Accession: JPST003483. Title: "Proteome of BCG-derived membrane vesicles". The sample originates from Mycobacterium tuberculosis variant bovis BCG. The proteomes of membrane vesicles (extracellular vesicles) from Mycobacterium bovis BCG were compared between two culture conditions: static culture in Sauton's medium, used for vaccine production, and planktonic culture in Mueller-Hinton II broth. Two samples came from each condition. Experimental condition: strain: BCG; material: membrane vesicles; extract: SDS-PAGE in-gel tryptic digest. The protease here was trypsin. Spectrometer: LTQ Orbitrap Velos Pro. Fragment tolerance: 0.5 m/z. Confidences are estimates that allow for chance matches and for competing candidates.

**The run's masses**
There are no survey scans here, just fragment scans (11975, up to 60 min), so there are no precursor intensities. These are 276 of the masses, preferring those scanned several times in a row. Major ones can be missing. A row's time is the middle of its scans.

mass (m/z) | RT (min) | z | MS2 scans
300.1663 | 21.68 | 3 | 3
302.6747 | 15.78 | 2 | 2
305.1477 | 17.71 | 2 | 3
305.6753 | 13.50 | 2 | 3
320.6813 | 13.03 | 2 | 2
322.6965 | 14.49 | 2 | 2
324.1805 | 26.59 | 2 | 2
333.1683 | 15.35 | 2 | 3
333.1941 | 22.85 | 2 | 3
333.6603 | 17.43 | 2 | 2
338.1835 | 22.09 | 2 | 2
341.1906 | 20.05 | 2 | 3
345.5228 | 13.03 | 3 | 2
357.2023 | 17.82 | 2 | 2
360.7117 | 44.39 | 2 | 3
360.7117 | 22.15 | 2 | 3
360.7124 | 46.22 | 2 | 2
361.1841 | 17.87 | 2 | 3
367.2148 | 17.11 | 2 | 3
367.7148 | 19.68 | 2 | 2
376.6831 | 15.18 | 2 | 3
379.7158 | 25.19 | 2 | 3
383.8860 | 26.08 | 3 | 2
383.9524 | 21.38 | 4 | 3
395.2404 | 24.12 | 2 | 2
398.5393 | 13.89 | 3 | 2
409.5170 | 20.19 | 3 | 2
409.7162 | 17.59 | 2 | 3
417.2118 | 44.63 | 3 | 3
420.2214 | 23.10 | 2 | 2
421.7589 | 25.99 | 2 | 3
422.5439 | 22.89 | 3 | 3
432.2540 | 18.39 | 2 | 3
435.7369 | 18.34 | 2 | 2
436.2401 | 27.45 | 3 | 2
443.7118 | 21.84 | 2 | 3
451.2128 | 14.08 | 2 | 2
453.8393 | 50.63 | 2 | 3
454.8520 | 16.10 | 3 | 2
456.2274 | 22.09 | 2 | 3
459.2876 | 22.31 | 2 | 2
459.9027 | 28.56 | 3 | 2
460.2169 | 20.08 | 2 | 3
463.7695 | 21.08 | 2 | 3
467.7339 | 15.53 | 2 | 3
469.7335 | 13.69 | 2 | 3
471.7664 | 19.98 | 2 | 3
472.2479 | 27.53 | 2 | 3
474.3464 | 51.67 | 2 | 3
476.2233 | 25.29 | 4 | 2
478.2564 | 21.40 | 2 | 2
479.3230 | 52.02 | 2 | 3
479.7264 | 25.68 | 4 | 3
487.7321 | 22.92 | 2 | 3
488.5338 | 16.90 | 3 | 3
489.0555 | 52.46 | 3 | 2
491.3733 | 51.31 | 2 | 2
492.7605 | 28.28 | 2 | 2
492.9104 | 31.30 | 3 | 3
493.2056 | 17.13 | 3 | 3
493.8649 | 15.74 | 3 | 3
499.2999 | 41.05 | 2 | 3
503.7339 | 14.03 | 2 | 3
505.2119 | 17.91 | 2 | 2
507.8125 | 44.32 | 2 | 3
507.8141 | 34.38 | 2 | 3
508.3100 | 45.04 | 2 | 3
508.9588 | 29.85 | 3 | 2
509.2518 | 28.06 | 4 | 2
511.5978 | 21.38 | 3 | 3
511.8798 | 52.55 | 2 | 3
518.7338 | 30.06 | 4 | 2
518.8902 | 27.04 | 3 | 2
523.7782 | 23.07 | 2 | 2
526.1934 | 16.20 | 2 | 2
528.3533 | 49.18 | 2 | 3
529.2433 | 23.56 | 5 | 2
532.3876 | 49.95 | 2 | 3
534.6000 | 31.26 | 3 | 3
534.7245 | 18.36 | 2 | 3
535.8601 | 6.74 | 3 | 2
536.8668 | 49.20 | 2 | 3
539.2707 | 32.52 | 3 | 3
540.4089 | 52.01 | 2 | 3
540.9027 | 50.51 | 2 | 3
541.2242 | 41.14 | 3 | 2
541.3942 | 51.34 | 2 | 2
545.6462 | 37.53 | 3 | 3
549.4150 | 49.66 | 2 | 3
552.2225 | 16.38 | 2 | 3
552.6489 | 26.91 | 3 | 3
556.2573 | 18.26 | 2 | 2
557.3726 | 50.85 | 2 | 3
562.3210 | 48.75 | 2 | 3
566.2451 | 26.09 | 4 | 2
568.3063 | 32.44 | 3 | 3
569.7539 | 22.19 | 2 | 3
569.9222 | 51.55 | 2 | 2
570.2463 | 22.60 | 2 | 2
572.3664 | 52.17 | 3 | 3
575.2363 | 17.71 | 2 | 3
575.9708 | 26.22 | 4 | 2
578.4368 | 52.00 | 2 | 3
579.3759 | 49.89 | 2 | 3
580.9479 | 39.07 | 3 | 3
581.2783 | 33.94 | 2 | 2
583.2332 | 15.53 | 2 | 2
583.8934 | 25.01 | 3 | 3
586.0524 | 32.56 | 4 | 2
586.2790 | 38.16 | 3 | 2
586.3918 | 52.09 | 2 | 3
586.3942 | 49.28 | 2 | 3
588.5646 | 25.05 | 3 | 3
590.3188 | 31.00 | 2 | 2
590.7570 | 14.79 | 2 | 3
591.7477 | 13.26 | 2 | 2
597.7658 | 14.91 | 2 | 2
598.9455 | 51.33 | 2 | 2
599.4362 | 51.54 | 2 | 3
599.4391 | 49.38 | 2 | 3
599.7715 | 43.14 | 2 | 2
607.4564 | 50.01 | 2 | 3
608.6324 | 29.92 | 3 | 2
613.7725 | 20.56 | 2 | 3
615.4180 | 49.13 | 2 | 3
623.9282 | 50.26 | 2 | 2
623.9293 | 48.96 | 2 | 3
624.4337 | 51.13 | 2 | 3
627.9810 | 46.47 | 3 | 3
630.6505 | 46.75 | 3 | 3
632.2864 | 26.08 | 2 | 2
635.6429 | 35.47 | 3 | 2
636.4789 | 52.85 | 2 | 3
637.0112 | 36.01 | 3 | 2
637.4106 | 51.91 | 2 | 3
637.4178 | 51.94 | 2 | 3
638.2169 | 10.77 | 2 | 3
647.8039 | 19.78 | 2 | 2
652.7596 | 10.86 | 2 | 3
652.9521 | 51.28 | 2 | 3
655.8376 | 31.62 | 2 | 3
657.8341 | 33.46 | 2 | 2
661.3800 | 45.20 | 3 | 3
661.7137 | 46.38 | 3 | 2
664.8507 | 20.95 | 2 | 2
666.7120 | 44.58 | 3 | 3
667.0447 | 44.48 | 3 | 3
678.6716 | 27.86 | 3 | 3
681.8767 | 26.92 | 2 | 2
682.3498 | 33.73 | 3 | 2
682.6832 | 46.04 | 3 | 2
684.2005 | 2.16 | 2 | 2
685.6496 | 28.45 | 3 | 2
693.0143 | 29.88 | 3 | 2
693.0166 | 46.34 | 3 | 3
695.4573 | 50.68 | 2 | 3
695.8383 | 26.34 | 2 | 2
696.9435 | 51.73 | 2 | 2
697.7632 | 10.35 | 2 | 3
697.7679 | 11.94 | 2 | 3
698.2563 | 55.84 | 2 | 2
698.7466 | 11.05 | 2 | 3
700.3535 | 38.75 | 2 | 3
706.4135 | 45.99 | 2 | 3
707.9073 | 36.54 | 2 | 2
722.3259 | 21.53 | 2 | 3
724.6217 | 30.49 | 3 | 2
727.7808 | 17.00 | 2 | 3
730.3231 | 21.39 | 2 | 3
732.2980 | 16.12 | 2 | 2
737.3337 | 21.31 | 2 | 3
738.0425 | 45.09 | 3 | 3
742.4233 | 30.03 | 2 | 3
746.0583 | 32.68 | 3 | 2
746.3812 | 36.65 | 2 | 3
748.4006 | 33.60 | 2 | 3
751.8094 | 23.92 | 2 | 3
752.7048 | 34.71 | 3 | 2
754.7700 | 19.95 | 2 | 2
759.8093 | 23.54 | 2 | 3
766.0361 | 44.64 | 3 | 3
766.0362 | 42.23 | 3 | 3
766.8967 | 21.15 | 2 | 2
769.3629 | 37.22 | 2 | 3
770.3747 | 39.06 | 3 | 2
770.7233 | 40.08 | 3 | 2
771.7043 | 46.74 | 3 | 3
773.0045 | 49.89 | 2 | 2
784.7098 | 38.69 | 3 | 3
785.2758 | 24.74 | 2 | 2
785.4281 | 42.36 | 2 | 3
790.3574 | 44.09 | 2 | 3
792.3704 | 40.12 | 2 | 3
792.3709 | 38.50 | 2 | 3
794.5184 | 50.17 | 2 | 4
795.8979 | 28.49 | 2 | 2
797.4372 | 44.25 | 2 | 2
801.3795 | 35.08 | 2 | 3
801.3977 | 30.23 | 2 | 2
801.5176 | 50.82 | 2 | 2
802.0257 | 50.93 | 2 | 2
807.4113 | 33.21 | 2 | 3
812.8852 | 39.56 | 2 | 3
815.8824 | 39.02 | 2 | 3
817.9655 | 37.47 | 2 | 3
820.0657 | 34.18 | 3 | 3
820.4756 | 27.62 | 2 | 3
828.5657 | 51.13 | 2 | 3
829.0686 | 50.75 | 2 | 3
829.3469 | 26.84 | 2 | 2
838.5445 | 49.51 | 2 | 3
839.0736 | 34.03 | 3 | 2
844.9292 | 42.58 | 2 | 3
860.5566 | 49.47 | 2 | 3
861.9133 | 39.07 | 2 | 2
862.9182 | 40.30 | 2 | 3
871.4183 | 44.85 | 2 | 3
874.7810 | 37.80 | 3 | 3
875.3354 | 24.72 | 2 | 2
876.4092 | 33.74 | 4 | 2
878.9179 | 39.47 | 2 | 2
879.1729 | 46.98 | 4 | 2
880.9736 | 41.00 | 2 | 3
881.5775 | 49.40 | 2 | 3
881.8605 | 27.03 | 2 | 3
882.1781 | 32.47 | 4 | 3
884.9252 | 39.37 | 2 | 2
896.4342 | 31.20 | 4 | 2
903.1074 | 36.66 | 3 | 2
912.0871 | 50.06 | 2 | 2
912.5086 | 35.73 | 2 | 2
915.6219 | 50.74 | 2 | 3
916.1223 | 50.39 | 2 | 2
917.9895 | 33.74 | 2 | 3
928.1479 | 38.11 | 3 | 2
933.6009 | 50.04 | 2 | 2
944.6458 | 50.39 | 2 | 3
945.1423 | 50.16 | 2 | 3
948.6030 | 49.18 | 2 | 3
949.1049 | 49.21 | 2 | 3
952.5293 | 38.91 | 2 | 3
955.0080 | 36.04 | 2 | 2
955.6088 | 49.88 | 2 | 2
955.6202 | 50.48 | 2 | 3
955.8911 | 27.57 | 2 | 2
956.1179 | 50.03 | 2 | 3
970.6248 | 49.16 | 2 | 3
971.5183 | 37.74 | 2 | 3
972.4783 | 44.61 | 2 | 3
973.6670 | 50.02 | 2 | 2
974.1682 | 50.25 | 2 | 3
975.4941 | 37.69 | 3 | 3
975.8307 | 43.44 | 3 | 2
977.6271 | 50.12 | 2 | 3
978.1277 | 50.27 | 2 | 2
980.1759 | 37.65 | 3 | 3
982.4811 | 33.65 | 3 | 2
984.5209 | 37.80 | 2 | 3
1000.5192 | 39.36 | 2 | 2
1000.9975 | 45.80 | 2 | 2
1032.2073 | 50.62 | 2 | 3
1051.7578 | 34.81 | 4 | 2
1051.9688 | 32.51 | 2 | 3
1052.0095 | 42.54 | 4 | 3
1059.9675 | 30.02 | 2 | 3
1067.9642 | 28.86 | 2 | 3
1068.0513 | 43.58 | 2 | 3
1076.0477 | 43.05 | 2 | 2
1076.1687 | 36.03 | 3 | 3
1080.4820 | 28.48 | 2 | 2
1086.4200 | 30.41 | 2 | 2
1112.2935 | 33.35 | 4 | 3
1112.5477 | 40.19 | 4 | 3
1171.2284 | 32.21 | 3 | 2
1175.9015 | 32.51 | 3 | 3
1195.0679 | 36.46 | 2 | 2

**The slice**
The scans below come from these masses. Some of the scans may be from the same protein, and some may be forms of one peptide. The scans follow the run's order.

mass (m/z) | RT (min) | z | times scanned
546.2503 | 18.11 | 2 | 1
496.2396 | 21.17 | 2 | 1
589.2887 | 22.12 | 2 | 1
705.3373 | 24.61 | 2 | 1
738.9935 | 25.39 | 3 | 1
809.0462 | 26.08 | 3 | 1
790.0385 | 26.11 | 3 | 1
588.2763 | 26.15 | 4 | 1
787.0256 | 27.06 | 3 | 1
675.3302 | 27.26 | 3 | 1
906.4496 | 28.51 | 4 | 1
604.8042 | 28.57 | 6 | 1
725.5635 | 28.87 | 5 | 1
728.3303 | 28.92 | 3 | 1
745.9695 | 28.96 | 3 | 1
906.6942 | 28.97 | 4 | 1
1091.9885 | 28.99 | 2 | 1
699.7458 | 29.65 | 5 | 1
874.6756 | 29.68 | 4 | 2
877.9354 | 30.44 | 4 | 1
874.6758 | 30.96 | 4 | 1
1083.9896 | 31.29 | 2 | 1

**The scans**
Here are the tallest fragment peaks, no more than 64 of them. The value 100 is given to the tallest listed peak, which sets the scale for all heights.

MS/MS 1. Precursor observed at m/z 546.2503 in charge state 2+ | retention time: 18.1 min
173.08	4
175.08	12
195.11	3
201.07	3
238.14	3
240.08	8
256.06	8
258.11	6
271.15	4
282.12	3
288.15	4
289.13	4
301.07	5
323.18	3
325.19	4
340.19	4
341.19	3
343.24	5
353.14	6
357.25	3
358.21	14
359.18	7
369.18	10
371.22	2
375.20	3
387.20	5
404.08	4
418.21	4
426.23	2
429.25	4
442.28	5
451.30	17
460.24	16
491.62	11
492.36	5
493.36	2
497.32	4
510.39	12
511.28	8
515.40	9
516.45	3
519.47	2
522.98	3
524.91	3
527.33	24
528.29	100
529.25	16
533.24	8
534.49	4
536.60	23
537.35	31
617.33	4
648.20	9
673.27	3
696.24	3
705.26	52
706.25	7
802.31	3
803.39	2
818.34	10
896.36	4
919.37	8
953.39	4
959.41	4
Peaks accounted for: y2 at 289.13; y3 at 404.08; y4 at 533.24; y5 at 648.20; y6 at 705.26; y6^2+ at 353.14; y7 at 818.34; y8 at 919.37; y8^2+ at 460.24; b2 at 173.08; b4 at 387.20; b9 at 959.41; y2-H2O at 271.15; y8-H2O^2+ at 451.30; b3-H2O at 256.06; b4-H2O at 369.18; b5-H2O at 426.23; precursor-H2O^2+ at 537.35; y6 M+1 at 706.25
Match: ATTIGDEDRN (prob. 0.99)

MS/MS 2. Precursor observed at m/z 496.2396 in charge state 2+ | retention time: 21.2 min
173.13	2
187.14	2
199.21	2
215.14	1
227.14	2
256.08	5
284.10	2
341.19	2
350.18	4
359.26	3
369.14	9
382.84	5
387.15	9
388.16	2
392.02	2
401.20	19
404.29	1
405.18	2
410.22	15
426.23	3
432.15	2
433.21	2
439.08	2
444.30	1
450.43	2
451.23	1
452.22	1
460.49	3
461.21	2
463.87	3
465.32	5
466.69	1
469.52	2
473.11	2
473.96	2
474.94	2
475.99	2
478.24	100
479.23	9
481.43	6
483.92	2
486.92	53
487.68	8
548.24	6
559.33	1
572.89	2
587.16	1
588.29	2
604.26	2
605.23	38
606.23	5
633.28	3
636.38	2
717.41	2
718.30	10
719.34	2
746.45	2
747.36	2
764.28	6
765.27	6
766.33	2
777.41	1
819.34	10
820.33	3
Peaks accounted for: -
Match: unidentified

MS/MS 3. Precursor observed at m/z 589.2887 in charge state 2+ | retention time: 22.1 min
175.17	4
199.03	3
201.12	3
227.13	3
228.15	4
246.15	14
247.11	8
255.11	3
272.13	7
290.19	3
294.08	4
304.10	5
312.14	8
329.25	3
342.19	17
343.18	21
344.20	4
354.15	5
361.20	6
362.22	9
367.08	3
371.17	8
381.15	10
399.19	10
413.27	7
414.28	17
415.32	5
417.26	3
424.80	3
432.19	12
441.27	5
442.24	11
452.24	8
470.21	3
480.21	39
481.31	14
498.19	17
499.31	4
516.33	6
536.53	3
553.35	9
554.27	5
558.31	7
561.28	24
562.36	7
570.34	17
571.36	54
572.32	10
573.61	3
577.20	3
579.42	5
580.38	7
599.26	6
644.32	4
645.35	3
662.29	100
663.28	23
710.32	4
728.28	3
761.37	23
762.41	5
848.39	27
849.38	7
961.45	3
Peaks accounted for: y1 at 175.17; y2 at 304.10; y3 at 432.19; y4 at 561.28; y5 at 662.29; y6 at 761.37; y6^2+ at 381.15; y7 at 848.39; y7^2+ at 424.80; y8 at 961.45; b4 at 417.26; b5 at 516.33; y3-H2O at 414.28; y5-H2O at 644.32; b2-H2O at 199.03; b3-H2O at 312.14; b4-H2O at 399.19; b5-H2O at 498.19; b6-H2O at 599.26; b7-H2O at 728.28; precursor-H2O^2+ at 580.38; y3-H2O M+1 at 415.32; b5-H2O M+1 at 499.31; y4 M+1 at 562.36; y5 M+1 at 663.28; y6 M+1 at 762.41; y7 M+1 at 849.38
Match: ESLSVTEQER (prob. 0.99)

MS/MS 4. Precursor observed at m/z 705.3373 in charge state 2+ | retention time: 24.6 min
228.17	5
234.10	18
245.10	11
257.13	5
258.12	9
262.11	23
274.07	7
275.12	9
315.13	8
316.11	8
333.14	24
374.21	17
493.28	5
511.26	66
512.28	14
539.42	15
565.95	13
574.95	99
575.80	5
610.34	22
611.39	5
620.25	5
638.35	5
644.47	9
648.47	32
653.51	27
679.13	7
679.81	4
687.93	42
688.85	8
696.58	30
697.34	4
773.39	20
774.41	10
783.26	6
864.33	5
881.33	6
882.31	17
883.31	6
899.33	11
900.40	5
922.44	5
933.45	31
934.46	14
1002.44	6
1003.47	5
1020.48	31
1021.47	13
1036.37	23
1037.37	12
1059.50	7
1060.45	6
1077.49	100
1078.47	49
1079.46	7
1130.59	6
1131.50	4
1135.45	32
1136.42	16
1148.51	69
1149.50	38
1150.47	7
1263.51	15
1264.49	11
Peaks accounted for: y2 at 275.12; y3 at 374.21; y4 at 511.26; y5 at 610.34; y6 at 773.39; y7 at 933.45; y8 at 1020.48; y9 at 1077.49; y9^2+ at 539.42; y10 at 1148.51; y10^2+ at 574.95; y11^2+ at 648.47; b2 at 262.11; b3 at 333.14; b8 at 899.33; b9 at 1036.37; b10 at 1135.45; b11 at 1263.51; y2-H2O at 257.13; y2-NH3 at 258.12; y4-H2O at 493.28; y8-H2O at 1002.44; y9-H2O at 1059.50; y10-H2O at 1130.59; y10-H2O^2+ at 565.95; b2-NH3 at 245.10; b3-H2O at 315.13; b6-NH3 at 620.25; b7-NH3 at 783.26; b8-H2O at 881.33; b8-NH3 at 882.31; a2 at 234.10; precursor-H2O^2+ at 696.58; y4 M+1 at 512.28; y5 M+1 at 611.39; y6 M+1 at 774.41; b8-NH3 M+1 at 883.31; b8 M+1 at 900.40; y7 M+1 at 934.46; y8 M+1 at 1021.47; b9 M+1 at 1037.37; y9 M+1 at 1078.47; b10 M+1 at 1136.42; y10 M+1 at 1149.50; b11 M+1 at 1264.49
Match: NFAGSC(cam)YVHVQK (prob. 0.99)

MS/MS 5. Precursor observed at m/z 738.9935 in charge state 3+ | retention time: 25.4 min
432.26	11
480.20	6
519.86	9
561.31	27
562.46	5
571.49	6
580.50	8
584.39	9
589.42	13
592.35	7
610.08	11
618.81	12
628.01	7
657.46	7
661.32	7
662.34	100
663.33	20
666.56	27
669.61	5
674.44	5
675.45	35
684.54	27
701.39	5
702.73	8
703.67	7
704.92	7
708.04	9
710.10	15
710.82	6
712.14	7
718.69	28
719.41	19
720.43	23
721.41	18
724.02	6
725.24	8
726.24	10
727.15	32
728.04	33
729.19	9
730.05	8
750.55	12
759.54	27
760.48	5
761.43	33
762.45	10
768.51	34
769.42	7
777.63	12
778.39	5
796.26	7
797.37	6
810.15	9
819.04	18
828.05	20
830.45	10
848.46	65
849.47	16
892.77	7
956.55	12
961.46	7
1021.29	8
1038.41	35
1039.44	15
Against scan 3, this peptide measures about 1037.40 Da heavier. Shared peaks include that scan's y3, y4, y6, y7 and y8.
Peaks accounted for: y3 at 432.26; y4 at 561.31; y6 at 761.43; y7 at 848.46; y8 at 961.46; y10^2+ at 589.42; b8 at 1038.41; b8^2+ at 519.86; b9^2+ at 584.39; b10^2+ at 628.01; b11^2+ at 684.54; b12^2+ at 728.04; b14^2+ at 828.05; b16^2+ at 956.55; b17^2+ at 1021.29; y7-H2O at 830.45; b10-H2O^2+ at 618.81; b11-H2O^2+ at 675.45; b14-H2O^2+ at 819.04; y5 or b5 at 662.34; b13-H2O^2+ or y13-H2O^2+ at 768.51; y13^2+ or b13^2+ at 777.63; y4 M+1 at 562.46; y6 M+1 at 762.45; y7 M+1 at 849.47; b8 M+1 at 1039.44
Match: YVHDM(ox)ASW(diox)ESLSVTEQER (prob. 0.75); alternatively something else (prob. 0.25)

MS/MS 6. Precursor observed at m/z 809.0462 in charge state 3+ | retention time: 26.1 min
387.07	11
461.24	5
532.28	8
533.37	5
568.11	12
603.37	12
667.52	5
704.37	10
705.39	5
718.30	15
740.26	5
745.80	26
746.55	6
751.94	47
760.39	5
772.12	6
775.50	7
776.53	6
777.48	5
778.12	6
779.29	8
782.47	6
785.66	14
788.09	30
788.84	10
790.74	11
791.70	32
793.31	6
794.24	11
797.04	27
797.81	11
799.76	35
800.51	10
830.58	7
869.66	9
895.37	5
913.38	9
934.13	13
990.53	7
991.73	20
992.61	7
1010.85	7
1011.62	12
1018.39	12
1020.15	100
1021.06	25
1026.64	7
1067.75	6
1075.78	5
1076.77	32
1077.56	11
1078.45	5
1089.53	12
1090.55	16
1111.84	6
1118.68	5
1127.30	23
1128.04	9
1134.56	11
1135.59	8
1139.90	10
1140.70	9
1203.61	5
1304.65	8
Against scan 1, the neutral mass is about 1333.63 Da heavier. The peaks in common include scan 1's b4. Shifted by that mass, divided by the ion's charge: scan 1's y6^2+ to 1020.15 (y17^2+ here), y8^2+ to 1127.30 (y19^2+ here).
Peaks accounted for: y5 at 667.52; y6 at 830.58; y7 at 990.53; y9 at 1134.56; y10^2+ at 603.37; y14^2+ at 869.66; y15^2+ at 934.13; y16^2+ at 991.73; y17^2+ at 1020.15; y18^2+ at 1076.77; y19^2+ at 1127.30; y19^3+ at 751.94; y20^3+ at 785.66; b4 at 387.07; b18^2+ at 1026.64; b20^2+ at 1139.90; y4 or y9^2+ at 568.11; b14^2+ or y18^3+ at 718.30; y9 M+1 at 1135.59
Match: ATTIGDEDRNFAGSC(cam)YVH(cam)VQK (prob. 0.70); alternatively something else (prob. 0.30)

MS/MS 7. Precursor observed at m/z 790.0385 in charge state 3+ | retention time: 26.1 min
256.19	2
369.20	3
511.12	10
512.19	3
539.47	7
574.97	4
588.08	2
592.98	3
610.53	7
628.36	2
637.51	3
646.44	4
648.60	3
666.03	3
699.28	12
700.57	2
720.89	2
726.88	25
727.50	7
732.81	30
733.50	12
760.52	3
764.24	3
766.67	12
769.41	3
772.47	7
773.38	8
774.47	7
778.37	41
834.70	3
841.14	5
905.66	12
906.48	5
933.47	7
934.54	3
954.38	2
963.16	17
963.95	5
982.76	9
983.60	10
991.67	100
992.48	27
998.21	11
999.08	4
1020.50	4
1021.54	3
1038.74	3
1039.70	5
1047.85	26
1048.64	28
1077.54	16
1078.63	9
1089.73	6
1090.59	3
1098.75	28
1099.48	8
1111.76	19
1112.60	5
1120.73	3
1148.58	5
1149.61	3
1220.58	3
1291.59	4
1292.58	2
Compared with scan 4, the neutral mass is about 958.43 Da heavier. The peaks in common include that scan's y6, y7, y8, y9, y10, y10^2+ and y11^2+. Shifted by that mass: scan 4's b2 to 1220.58 (b11 here), b3 to 1291.59 (b12 here).
Peaks accounted for: y6 at 773.38; y7 at 933.47; y8 at 1020.50; y9 at 1077.54; y10 at 1148.58; y10^2+ at 574.97; y11^2+ at 648.60; y14^2+ at 841.14; y15^2+ at 905.66; y16^2+ at 963.16; y17^2+ at 991.67; y18^3+ at 699.28; y19^2+ at 1098.75; y19^3+ at 732.81; y20^3+ at 766.67; b11 at 1220.58; b12 at 1291.59; b12^2+ at 646.44; b18^2+ at 998.21; b20^2+ at 1111.76; y19-H2O^3+ at 726.88; b4-H2O at 369.20; y4 or y8^2+ at 511.12; y17-H2O^2+ or y17-NH3^2+ at 982.76; b19^2+ or y18^2+ at 1047.85; y7 M+1 at 934.54; y8 M+1 at 1021.54; y9 M+1 at 1078.63; y10 M+1 at 1149.61; b12 M+1 at 1292.58
Match: ATTIGDEDRNFAGSC(cam)YVHVQK (prob. 0.99)

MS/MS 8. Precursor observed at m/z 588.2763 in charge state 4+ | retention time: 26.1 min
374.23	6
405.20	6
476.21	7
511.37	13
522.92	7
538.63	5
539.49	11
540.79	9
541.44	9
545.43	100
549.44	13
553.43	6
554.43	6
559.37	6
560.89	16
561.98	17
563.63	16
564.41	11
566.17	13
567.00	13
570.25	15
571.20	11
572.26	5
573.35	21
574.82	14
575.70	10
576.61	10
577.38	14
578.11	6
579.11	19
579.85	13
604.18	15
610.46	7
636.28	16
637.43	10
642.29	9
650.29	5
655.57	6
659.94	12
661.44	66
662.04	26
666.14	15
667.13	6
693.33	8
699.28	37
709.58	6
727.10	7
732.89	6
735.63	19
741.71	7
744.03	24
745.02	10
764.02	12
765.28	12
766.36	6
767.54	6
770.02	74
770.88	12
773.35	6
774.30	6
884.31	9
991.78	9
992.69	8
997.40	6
Peaks accounted for: y3 at 374.23; y4 at 511.37; y5 at 610.46; y6 at 773.35; y9^2+ at 539.49; y10^2+ at 574.82; y15^3+ at 604.18; y17^2+ at 991.78; y17^3+ at 661.44; y18^3+ at 699.28; b6 at 541.44; b13^2+ at 666.14; b14^2+ at 709.58; b20^3+ at 735.63
Match: AT(-h2o)TIGDEDRNFAGSC(cam)YVHVQK (prob. 0.20); alternatively ATT(-h2o)IGDEDRNFAGSC(cam)YVHVQK (prob. 0.20); alternatively ATTIGDED(-h2o)RNFAGSC(cam)YVHVQK (prob. 0.20); alternatively ATTIGDE(-h2o)DRNFAGSC(cam)YVHVQK (prob. 0.10); alternatively something else (prob. 0.30)

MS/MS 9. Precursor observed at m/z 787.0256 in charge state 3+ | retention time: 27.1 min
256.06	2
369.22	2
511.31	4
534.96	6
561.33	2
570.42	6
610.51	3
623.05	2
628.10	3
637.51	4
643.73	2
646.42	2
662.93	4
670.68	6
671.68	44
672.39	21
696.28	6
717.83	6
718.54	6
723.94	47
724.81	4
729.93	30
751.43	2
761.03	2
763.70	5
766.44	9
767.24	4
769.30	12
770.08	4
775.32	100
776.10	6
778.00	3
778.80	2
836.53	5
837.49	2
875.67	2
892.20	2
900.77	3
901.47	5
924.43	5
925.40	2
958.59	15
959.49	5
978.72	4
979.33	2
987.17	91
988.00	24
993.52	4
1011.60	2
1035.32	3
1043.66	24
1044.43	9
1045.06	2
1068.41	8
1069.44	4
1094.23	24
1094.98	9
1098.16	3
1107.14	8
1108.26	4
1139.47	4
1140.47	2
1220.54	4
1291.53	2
Relative to scan 7, the neutral mass is about 9.04 Da lighter. Shared peaks include scan 7's b11 and b12. Moved by the same mass, divided by the ion's charge: scan 7's b20^2+ to 1107.14, y7 to 924.43, y9 to 1068.41, y10 to 1139.47, y10^2+ to 570.42.
Peaks accounted for: y4 at 511.31; y5 at 610.51; y7 at 924.43; y9 at 1068.41; y10 at 1139.47; y10^2+ at 570.42; y11^2+ at 643.73; y14^2+ at 836.53; y16^2+ at 958.59; y17^2+ at 987.17; y18^2+ at 1043.66; y19^2+ at 1094.23; y19^3+ at 729.93; b11 at 1220.54; b12 at 1291.53; b14^2+ at 718.54; b20^2+ at 1107.14; y19-H2O^3+ at 723.94; b4-H2O at 369.22; a8 at 775.32; y7 M+1 at 925.40; y9 M+1 at 1069.44; y10 M+1 at 1140.47
Match: ATTIGDEDRNFAGSC(triox)YVHVQK (prob. 0.85); alternatively something else (prob. 0.15)

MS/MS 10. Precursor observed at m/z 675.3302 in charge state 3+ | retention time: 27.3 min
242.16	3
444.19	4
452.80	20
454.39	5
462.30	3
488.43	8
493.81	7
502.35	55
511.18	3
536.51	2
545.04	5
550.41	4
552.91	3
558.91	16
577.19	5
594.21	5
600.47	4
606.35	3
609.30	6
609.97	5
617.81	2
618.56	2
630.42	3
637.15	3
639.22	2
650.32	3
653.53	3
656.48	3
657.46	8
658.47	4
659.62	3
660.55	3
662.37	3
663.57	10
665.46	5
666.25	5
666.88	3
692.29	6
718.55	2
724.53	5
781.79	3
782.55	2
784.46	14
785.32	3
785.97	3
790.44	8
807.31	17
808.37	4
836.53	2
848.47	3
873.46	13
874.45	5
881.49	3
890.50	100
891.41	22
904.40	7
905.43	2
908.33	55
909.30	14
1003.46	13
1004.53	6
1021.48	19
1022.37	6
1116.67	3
Peaks accounted for: y4 at 462.30; y5 at 577.19; y6 at 692.29; y7 at 807.31; y8 at 908.33; y9 at 1021.48; y9^2+ at 511.18; y11^2+ at 617.81; b6 at 606.35; b8 at 790.44; b9 at 904.40; b9^2+ at 452.80; b10^2+ at 502.35; b11 at 1116.67; b11^2+ at 558.91; b13^2+ at 666.88; b14^2+ at 724.53; b10 or y9-H2O at 1003.46; y7 M+1 at 808.37; b9 M+1 at 905.43; y8 M+1 at 909.30; y9 M+1 at 1022.37
Match: PANSHVALNVITDDDGTER (prob. 0.99)

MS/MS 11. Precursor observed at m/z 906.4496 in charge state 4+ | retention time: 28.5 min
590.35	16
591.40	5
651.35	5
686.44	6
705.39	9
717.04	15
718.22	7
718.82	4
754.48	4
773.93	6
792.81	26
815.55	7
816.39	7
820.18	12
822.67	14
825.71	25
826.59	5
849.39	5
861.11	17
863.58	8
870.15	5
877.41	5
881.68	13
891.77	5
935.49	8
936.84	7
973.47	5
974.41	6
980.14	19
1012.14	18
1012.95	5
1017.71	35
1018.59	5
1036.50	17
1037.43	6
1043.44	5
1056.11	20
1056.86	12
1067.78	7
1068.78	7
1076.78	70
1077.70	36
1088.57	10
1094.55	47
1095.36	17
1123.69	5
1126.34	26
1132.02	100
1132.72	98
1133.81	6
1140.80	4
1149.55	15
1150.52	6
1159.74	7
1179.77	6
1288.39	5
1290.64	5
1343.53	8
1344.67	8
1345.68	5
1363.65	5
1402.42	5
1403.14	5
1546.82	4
Peaks accounted for: y5 at 590.35; y6 at 705.39; y9 at 1036.50; y10 at 1149.55; y14 at 1546.82; y14^2+ at 773.93; y20^2+ at 1076.78; y21^2+ at 1140.80; y23^3+ at 822.67; y24^2+ at 1290.64; y24^3+ at 861.11; y27^3+ at 980.14; y28^3+ at 1017.71; y29^3+ at 1056.11; y30^3+ at 1094.55; y31^3+ at 1132.02; b6 at 686.44; b7 at 815.55; b9 at 1043.44; b12 at 1343.53; b16^2+ at 877.41; b20^3+ at 717.04; b22^3+ at 792.81; b23^3+ at 825.71; b26^2+ at 1402.42; b25^2+ or y12-H2O at 1344.67; y5 M+1 at 591.40; y9 M+1 at 1037.43; y10 M+1 at 1150.52
Match: TKLDDIELDDNAKPANSHVALNVITDDDGTERK (prob. 0.99)

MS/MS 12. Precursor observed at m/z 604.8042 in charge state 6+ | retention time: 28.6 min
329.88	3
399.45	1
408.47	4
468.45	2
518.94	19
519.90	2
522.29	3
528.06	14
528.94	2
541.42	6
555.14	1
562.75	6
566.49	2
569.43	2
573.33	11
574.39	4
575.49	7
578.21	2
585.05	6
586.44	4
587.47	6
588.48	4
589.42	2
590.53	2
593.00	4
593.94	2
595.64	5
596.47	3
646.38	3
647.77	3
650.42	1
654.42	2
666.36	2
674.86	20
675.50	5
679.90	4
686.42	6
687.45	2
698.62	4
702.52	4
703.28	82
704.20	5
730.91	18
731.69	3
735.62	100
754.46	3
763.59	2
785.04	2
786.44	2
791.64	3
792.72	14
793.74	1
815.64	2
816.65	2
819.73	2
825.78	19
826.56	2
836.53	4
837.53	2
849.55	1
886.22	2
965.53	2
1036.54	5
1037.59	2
Peaks accounted for: y5 at 590.53; y9 at 1036.54; y9^2+ at 518.94; b5 at 573.33; b6 at 686.42; b7 at 815.64; b22^3+ at 792.72; b23^3+ at 825.78; b5 M+1 at 574.39; y9 M+1 at 1037.59
Match: TKLDDIELDDNAKPANSHVALNVITDDDGTERK via the M+1 peak (prob. 0.65); alternatively TKLDDIELDDNAKPAN(deam)SHVALNVITDDDGTERK (prob. 0.05); alternatively TKLDDIELDDNAKPANSHVALN(deam)VITDDDGTERK (prob. 0.05); alternatively something else (prob. 0.25)

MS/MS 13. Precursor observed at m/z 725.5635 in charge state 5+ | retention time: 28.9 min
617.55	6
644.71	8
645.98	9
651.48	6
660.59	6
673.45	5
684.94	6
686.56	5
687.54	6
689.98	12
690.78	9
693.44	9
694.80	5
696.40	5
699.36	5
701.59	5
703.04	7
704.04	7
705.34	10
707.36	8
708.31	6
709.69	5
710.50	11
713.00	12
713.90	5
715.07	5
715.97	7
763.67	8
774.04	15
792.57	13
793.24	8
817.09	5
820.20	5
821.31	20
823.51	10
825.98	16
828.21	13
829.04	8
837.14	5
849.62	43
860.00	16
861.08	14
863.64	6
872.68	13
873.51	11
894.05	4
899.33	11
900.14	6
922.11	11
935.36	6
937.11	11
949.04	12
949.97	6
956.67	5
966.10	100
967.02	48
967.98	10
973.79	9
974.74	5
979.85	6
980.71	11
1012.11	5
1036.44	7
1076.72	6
Peaks accounted for: y6 at 705.34; y9 at 1036.44; y14^2+ at 774.04; y15^2+ at 823.51; y25^3+ at 899.33
Match: TKLDDIELDDNAKPANSHVALNVITDDDGTERK via the M+1 peak (prob. 0.35); alternatively TKLDDIELDDN(deam)AKPANSHVALNVITDDDGTERK (prob. 0.05); alternatively something else (prob. 0.60)

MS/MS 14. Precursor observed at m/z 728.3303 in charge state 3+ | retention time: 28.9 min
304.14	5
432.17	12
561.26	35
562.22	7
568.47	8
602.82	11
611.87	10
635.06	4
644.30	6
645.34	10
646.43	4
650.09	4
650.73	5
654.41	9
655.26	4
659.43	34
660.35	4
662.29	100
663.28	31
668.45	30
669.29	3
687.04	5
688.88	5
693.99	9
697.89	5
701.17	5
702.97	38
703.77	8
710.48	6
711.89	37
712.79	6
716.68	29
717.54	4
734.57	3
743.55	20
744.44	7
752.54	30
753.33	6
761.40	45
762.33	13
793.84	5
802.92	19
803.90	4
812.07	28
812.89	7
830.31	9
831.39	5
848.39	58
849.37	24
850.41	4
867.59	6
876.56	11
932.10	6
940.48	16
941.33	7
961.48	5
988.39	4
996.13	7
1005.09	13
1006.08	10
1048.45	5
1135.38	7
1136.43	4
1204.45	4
Compared with scan 3, the neutral mass is about 1005.41 Da heavier. Recurring here: scan 3's y2, y3, y4, y7 and y8.
Peaks accounted for: y2 at 304.14; y3 at 432.17; y4 at 561.26; y7 at 848.39; y8 at 961.48; y9 at 1048.45; b9 at 1135.38; b9^2+ at 568.47; b10^2+ at 611.87; b11^2+ at 668.45; b12^2+ at 711.89; b14^2+ at 812.07; b15^2+ at 876.56; b16^2+ at 940.48; b17^2+ at 1005.09; y5-NH3 at 645.34; y7-H2O at 830.31; b8-H2O at 988.39; b10-H2O at 1204.45; b10-H2O^2+ at 602.82; b11-H2O^2+ at 659.43; b12-H2O^2+ at 702.97; b14-H2O^2+ at 802.92; y5 or b5 at 662.29; b13-H2O^2+ or y13-H2O^2+ at 752.54; y4 M+1 at 562.22; y5-NH3 M+1 at 646.43; y7 M+1 at 849.37; b9 M+1 at 1136.43
Match: YVHDM(ox)ASWESLSVTEQER (prob. 0.95)

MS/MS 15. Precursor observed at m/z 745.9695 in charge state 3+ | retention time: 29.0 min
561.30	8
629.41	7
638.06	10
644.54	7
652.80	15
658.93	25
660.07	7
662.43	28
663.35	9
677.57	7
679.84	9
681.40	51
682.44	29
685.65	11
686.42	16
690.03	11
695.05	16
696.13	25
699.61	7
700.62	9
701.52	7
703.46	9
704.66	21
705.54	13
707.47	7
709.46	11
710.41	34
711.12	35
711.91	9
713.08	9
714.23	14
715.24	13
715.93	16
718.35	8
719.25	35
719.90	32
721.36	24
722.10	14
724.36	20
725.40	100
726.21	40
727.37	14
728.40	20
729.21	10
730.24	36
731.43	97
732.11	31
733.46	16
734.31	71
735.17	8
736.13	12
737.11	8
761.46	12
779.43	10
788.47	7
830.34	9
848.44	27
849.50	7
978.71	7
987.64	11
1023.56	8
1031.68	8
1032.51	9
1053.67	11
Against scan 14, the neutral mass is about 52.92 Da heavier. The peaks in common include scan 14's y4 and y7. Shifted by that mass, divided by the ion's charge: scan 14's b11^2+ to 695.05.
Peaks accounted for: y4 at 561.30; y5 at 662.43; y7 at 848.44; y16^2+ at 987.64; b11^2+ at 695.05; b10-H2O^2+ at 629.41; y6 or y13^2+ at 761.46; y5 M+1 at 663.35; y7 M+1 at 849.50
Match: YVHDM(ox)ASWESLSVTEQER and an iron(III) ion in place of three protons (+52.911 Da), position not fixed by the fragments (prob. 0.90)

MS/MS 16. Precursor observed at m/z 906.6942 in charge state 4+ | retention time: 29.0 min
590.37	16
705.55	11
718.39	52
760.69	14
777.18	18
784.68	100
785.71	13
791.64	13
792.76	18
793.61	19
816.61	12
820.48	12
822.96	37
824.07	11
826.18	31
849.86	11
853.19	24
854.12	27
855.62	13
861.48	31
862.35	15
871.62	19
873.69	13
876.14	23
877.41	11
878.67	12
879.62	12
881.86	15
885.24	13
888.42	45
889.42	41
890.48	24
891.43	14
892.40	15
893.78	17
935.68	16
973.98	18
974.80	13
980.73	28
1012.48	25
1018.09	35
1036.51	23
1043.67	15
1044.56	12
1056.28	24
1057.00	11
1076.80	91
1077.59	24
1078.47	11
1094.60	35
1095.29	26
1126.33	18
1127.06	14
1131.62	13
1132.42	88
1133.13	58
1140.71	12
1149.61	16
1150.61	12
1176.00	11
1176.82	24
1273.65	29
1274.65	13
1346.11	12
Peaks accounted for: y5 at 590.37; y6 at 705.55; y9 at 1036.51; y10 at 1149.61; y16^2+ at 892.40; y20^2+ at 1076.80; y20^3+ at 718.39; y22^2+ at 1176.82; y23^3+ at 822.96; y24^3+ at 861.48; y28^3+ at 1018.09; y30^3+ at 1094.60; b9 at 1043.67; b16^2+ at 877.41; b23^3+ at 826.18; y7 or b15^2+ at 820.48; b9 M+1 at 1044.56; y10 M+1 at 1150.61
Match: TKLDDIELDDNAKPANSHVALN(deam)VITDDDGTERK (prob. 0.30); alternatively TKLDDIELDDN(deam)AKPANSHVALNVITDDDGTERK (prob. 0.30); alternatively TKLDDIELDDNAKPANSHVALNVITDDDGTERK via the M+1 peak (prob. 0.05); alternatively TKLDDIELDDNAKPAN(deam)SHVALNVITDDDGTERK (prob. 0.05); alternatively something else (prob. 0.30)

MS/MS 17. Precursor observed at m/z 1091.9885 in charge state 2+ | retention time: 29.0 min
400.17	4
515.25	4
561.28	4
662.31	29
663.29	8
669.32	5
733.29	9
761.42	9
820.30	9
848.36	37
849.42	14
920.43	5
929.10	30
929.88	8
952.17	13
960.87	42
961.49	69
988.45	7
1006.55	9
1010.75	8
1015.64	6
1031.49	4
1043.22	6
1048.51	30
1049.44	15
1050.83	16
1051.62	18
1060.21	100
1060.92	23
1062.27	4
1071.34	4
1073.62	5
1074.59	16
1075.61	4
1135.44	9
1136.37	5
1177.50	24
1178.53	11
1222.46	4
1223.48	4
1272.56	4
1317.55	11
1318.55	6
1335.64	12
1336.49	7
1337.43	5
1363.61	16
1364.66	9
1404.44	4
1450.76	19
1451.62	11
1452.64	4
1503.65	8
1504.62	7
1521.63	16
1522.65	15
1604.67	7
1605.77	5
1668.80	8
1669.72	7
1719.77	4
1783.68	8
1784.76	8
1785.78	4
The same neutral mass as scan 14, in a different charge state and at about the same time. Recurring here: that scan's b9, y4, y7, y8 and y9.
Peaks accounted for: y4 at 561.28; y6 at 761.42; y7 at 848.36; y8 at 961.49; y9 at 1048.51; y10 at 1177.50; y11 at 1363.61; y12 at 1450.76; y14 at 1668.80; y15 at 1783.68; y16^2+ at 960.87; y17^2+ at 1010.75; b3 at 400.17; b4 at 515.25; b6 at 733.29; b7 at 820.30; b8 at 1006.55; b9 at 1135.44; b10 at 1222.46; b11 at 1335.64; y9-NH3 at 1031.49; y16-H2O^2+ at 952.17; b8-H2O at 988.45; b11-H2O at 1317.55; b12-H2O at 1404.44; b14-H2O at 1604.67; y5 or b5 at 662.31; b13-H2O or y13-H2O at 1503.65; y13 or b13 at 1521.63; y7 M+1 at 849.42; y9 M+1 at 1049.44; b9 M+1 at 1136.37; y10 M+1 at 1178.53; b11-H2O M+1 at 1318.55; b11 M+1 at 1336.49; y11 M+1 at 1364.66; y12 M+1 at 1451.62; b14-H2O M+1 at 1605.77; y14 M+1 at 1669.72; y15 M+1 at 1784.76
Match: YVHDM(ox)ASWESLSVTEQER (prob. 0.99)

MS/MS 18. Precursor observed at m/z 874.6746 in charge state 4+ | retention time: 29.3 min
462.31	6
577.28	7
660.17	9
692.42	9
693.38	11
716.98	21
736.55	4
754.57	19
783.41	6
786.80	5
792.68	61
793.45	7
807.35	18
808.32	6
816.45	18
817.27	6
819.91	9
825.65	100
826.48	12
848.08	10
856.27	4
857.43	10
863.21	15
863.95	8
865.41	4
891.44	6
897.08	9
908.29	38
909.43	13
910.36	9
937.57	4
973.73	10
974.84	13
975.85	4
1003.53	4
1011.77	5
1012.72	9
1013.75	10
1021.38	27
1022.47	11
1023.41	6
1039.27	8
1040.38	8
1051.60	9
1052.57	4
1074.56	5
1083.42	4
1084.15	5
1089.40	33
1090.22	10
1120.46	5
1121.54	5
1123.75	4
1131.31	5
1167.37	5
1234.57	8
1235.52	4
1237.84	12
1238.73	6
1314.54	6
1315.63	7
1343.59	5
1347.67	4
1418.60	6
Peaks accounted for: y4 at 462.31; y5 at 577.28; y6 at 692.42; y7 at 807.35; y8 at 908.29; y9 at 1021.38; y10 at 1120.46; y11 at 1234.57; y12 at 1347.67; y13 at 1418.60; y19^2+ at 1012.72; y27^3+ at 974.84; y29^3+ at 1051.60; y30^3+ at 1089.40; b12 at 1343.59; b13^2+ at 736.55; b18^3+ at 660.17; b19^2+ at 1039.27; b19^3+ at 693.38; b20^2+ at 1074.56; b20^3+ at 716.98; b21^2+ at 1131.31; b21^3+ at 754.57; b22^3+ at 792.68; b23^2+ at 1237.84; b23^3+ at 825.65; b25^3+ at 897.08; b27^3+ at 973.73; a12 at 1315.63; b24^3+ or y16-NH3^2+ at 863.21; y7 M+1 at 808.32; y8 M+1 at 909.43; y9 M+1 at 1022.47; y10 M+1 at 1121.54; y11 M+1 at 1235.52
Match: TKLDDIELDDNAKPANSHVALNVITDDDGTER via the M+1 peak (prob. 0.40); alternatively TKLDDIELDDNAKPANSHVALN(deam)VITDDDGTER (prob. 0.20); alternatively TKLDDIELDDNAKPAN(deam)SHVALNVITDDDGTER (prob. 0.20); alternatively something else (prob. 0.20)

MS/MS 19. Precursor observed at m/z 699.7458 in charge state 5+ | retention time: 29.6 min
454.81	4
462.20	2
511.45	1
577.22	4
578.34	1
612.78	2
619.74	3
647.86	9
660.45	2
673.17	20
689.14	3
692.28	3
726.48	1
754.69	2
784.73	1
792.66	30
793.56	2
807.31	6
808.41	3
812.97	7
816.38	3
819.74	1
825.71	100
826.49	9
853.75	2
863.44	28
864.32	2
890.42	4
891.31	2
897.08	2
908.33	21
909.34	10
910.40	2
Compared with scan 11, this peptide measures about 128.08 Da lighter. Recurring here: scan 11's b22^3+ and b23^3+. Moved by the same mass: scan 11's y5 to 462.20 (y4 here), y6 to 577.22 (y5 here), y9 to 908.33 (y8 here).
Peaks accounted for: y4 at 462.20; y5 at 577.22; y6 at 692.28; y7 at 807.31; y8 at 908.33; y8^2+ at 454.81; b22^3+ at 792.66; b23^3+ at 825.71; b24^3+ at 863.44; y8-H2O at 890.42; y5 M+1 at 578.34; y7 M+1 at 808.41; y8 M+1 at 909.34
Match: TKLDDIELDDNAKPANSHVALNVITDDDGTER (prob. 0.90)

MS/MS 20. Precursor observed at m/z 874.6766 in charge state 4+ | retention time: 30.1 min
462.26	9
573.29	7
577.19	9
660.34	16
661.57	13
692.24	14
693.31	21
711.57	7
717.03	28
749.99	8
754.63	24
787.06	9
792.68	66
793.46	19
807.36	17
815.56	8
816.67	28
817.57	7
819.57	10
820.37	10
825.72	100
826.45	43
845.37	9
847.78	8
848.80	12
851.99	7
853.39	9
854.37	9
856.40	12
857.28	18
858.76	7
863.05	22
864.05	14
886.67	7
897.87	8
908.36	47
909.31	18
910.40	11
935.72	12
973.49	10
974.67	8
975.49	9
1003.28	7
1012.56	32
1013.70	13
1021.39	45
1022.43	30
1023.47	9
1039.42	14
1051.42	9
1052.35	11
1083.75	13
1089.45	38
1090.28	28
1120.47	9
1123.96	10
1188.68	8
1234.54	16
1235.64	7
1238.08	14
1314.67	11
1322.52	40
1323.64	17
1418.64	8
Peaks accounted for: y4 at 462.26; y5 at 577.19; y6 at 692.24; y7 at 807.36; y8 at 908.36; y9 at 1021.39; y10 at 1120.47; y11 at 1234.54; y13 at 1418.64; y30^3+ at 1089.45; b5 at 573.29; b15^2+ at 820.37; b19^2+ at 1039.42; b22^2+ at 1188.68; b22^3+ at 792.68; b23^2+ at 1238.08; b23^3+ at 825.72; b26^3+ at 935.72; y9-H2O at 1003.28; b28^3+ or y19^2+ at 1012.56; y8 M+1 at 909.31; y9 M+1 at 1022.43; y11 M+1 at 1235.64
Match: TKLDDIELDDNAKPAN(deam)SHVALNVITDDDGTER (prob. 0.40); alternatively TKLDDIELDDN(deam)AKPANSHVALNVITDDDGTER (prob. 0.35); alternatively TKLDDIELDDNAKPANSHVALNVITDDDGTER via the M+1 peak (prob. 0.10); alternatively something else (prob. 0.15)

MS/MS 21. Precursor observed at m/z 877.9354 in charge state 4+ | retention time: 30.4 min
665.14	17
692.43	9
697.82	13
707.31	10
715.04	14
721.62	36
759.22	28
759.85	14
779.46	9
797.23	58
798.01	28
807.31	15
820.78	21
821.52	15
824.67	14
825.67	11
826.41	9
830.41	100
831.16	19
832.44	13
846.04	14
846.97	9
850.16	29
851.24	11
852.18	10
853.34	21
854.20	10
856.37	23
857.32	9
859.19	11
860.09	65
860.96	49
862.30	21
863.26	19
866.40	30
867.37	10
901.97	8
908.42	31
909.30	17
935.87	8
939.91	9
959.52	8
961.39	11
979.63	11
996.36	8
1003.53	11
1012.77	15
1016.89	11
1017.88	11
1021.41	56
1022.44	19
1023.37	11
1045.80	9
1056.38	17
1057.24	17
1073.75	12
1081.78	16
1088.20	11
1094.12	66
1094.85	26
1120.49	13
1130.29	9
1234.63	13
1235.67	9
Peaks accounted for: -
Match: no peptide assigned

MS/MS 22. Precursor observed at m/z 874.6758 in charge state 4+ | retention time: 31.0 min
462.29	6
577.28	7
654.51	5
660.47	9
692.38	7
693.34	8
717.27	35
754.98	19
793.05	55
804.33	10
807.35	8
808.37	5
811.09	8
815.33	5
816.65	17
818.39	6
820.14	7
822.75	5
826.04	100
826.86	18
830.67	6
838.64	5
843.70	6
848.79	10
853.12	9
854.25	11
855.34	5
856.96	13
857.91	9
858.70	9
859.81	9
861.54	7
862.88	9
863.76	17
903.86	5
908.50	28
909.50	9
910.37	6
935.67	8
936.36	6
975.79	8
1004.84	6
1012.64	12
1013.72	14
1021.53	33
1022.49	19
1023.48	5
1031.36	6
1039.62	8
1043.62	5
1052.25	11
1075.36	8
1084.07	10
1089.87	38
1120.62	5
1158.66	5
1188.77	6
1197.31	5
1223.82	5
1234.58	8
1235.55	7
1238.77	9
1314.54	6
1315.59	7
Peaks accounted for: y4 at 462.29; y5 at 577.28; y6 at 692.38; y7 at 807.35; y8 at 908.50; y9 at 1021.53; y10 at 1120.62; y11 at 1234.58; y24^3+ at 856.96; y30^3+ at 1089.87; b7 at 815.33; b9 at 1043.62; b10 at 1158.66; b18^3+ at 660.47; b19^2+ at 1039.62; b19^3+ at 693.34; b20^3+ at 717.27; b21^3+ at 754.98; b22^2+ at 1188.77; b22^3+ at 793.05; b23^3+ at 826.04; b24^3+ at 863.76; y7 M+1 at 808.37; y8 M+1 at 909.50; y9 M+1 at 1022.49; y11 M+1 at 1235.55
Match: TKLDDIELDDNAKPAN(deam)SHVALNVITDDDGTER (prob. 0.40); alternatively TKLDDIELDDN(deam)AKPANSHVALNVITDDDGTER (prob. 0.30); alternatively TKLDDIELDDNAKPANSHVALN(deam)VITDDDGTER (prob. 0.10); alternatively TKLDDIELDDNAKPANSHVALNVITDDDGTER via the M+1 peak (prob. 0.10)

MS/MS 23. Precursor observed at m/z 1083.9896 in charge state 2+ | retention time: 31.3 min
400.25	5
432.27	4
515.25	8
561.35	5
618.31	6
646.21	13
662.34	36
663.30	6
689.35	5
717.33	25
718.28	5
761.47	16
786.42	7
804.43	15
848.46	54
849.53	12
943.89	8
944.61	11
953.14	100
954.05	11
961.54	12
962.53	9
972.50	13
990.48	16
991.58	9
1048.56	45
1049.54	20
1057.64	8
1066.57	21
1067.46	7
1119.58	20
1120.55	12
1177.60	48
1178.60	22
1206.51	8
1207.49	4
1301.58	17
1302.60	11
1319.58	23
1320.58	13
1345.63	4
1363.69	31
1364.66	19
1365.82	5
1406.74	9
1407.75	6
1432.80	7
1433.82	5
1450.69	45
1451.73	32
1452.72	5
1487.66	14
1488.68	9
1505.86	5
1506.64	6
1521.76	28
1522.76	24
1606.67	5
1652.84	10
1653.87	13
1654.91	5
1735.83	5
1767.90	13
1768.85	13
Relative to scan 17, this peptide measures about 16.00 Da lighter. The peaks in common include that scan's y4, y6, y7, y8, y9, y10, y11 and y12. Shifted by that mass: scan 17's b6 to 717.33, b7 to 804.43, b8 to 990.48, b9 to 1119.58, b10 to 1206.51.
Peaks accounted for: y3 at 432.27; y4 at 561.35; y5 at 662.34; y6 at 761.47; y7 at 848.46; y8 at 961.54; y9 at 1048.56; y10 at 1177.60; y11 at 1363.69; y12 at 1450.69; y13 at 1521.76; y14 at 1652.84; y15 at 1767.90; y16^2+ at 953.14; b3 at 400.25; b4 at 515.25; b5 at 646.21; b6 at 717.33; b7 at 804.43; b8 at 990.48; b9 at 1119.58; b10 at 1206.51; b11 at 1319.58; b12 at 1406.74; b13 at 1505.86; b14 at 1606.67; b15 at 1735.83; y11-H2O at 1345.63; y12-H2O at 1432.80; y16-H2O^2+ at 943.89; b7-H2O at 786.42; b8-H2O at 972.50; b11-H2O at 1301.58; b13-H2O at 1487.66; a5 at 618.31; a6 at 689.35; y5 M+1 at 663.30; b6 M+1 at 718.28; y7 M+1 at 849.53; y8 M+1 at 962.53; b8 M+1 at 991.58; y9 M+1 at 1049.54; b9 M+1 at 1120.55; y10 M+1 at 1178.60; b10 M+1 at 1207.49; b11-H2O M+1 at 1302.60; b11 M+1 at 1320.58; y11 M+1 at 1364.66; b12 M+1 at 1407.75; y12-H2O M+1 at 1433.82; y12 M+1 at 1451.73; b13-H2O M+1 at 1488.68; y13 M+1 at 1522.76; y14 M+1 at 1653.87; y15 M+1 at 1768.85
Match: YVHDMASWESLSVTEQER (prob. 0.99)

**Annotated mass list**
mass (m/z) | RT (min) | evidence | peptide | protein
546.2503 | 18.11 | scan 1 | ATTIGDEDRN | dyp
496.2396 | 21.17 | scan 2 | unknown | -
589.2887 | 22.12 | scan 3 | ESLSVTEQER | dyp
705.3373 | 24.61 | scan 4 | NFAGSC(cam)YVHVQK | dyp
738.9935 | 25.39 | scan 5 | YVHDM(ox)ASW(diox)ESLSVTEQER (uncertain) | dyp, if the peptide is right
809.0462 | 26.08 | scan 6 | ATTIGDEDRNFAGSC(cam)YVH(cam)VQK (uncertain) | dyp, if the peptide is right
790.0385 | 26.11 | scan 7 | ATTIGDEDRNFAGSC(cam)YVHVQK | dyp
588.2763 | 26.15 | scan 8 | AT(-h2o)TIGDEDRNFAGSC(cam)YVHVQK (only a guess) | dyp, if the peptide is right
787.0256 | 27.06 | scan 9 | ATTIGDEDRNFAGSC(triox)YVHVQK | dyp
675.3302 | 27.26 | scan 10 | PANSHVALNVITDDDGTER | dyp
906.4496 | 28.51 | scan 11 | TKLDDIELDDNAKPANSHVALNVITDDDGTERK | dyp
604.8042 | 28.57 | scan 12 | TKLDDIELDDNAKPANSHVALNVITDDDGTERK via the M+1 peak (uncertain) | dyp, if the peptide is right
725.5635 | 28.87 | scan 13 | TKLDDIELDDNAKPANSHVALNVITDDDGTERK via the M+1 peak (only a guess) | dyp, if the peptide is right
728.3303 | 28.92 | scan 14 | YVHDM(ox)ASWESLSVTEQER | dyp
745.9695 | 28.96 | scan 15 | YVHDM(ox)ASWESLSVTEQER with an iron(III) ion in place of three protons (+52.911 Da) (unlocalised) | dyp
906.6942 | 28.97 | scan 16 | TKLDDIELDDNAKPANSHVALN(deam)VITDDDGTERK (only a guess) | dyp, if the peptide is right
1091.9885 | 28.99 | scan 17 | YVHDM(ox)ASWESLSVTEQER | dyp
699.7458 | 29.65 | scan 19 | TKLDDIELDDNAKPANSHVALNVITDDDGTER | dyp
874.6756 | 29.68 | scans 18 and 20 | TKLDDIELDDNAKPAN(deam)SHVALNVITDDDGTER (modification uncertain) | dyp
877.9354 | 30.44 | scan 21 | unknown | -
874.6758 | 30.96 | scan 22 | TKLDDIELDDNAKPAN(deam)SHVALNVITDDDGTER (modification uncertain) | dyp
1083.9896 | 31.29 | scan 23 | YVHDMASWESLSVTEQER | dyp

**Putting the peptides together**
- Scans 1, 3, 4, 7, 9, 10, 11, 14, 15, 17, 19, 20, 22 and 23: 8 peptides of Dye-decolorizing peroxidase (dyp, I6Y4U9). These scans cover residues 162-200 and 205-237 of its 335 residues. Scans 5, 6, 8, 12, 13, 16 and 18 may belong here too.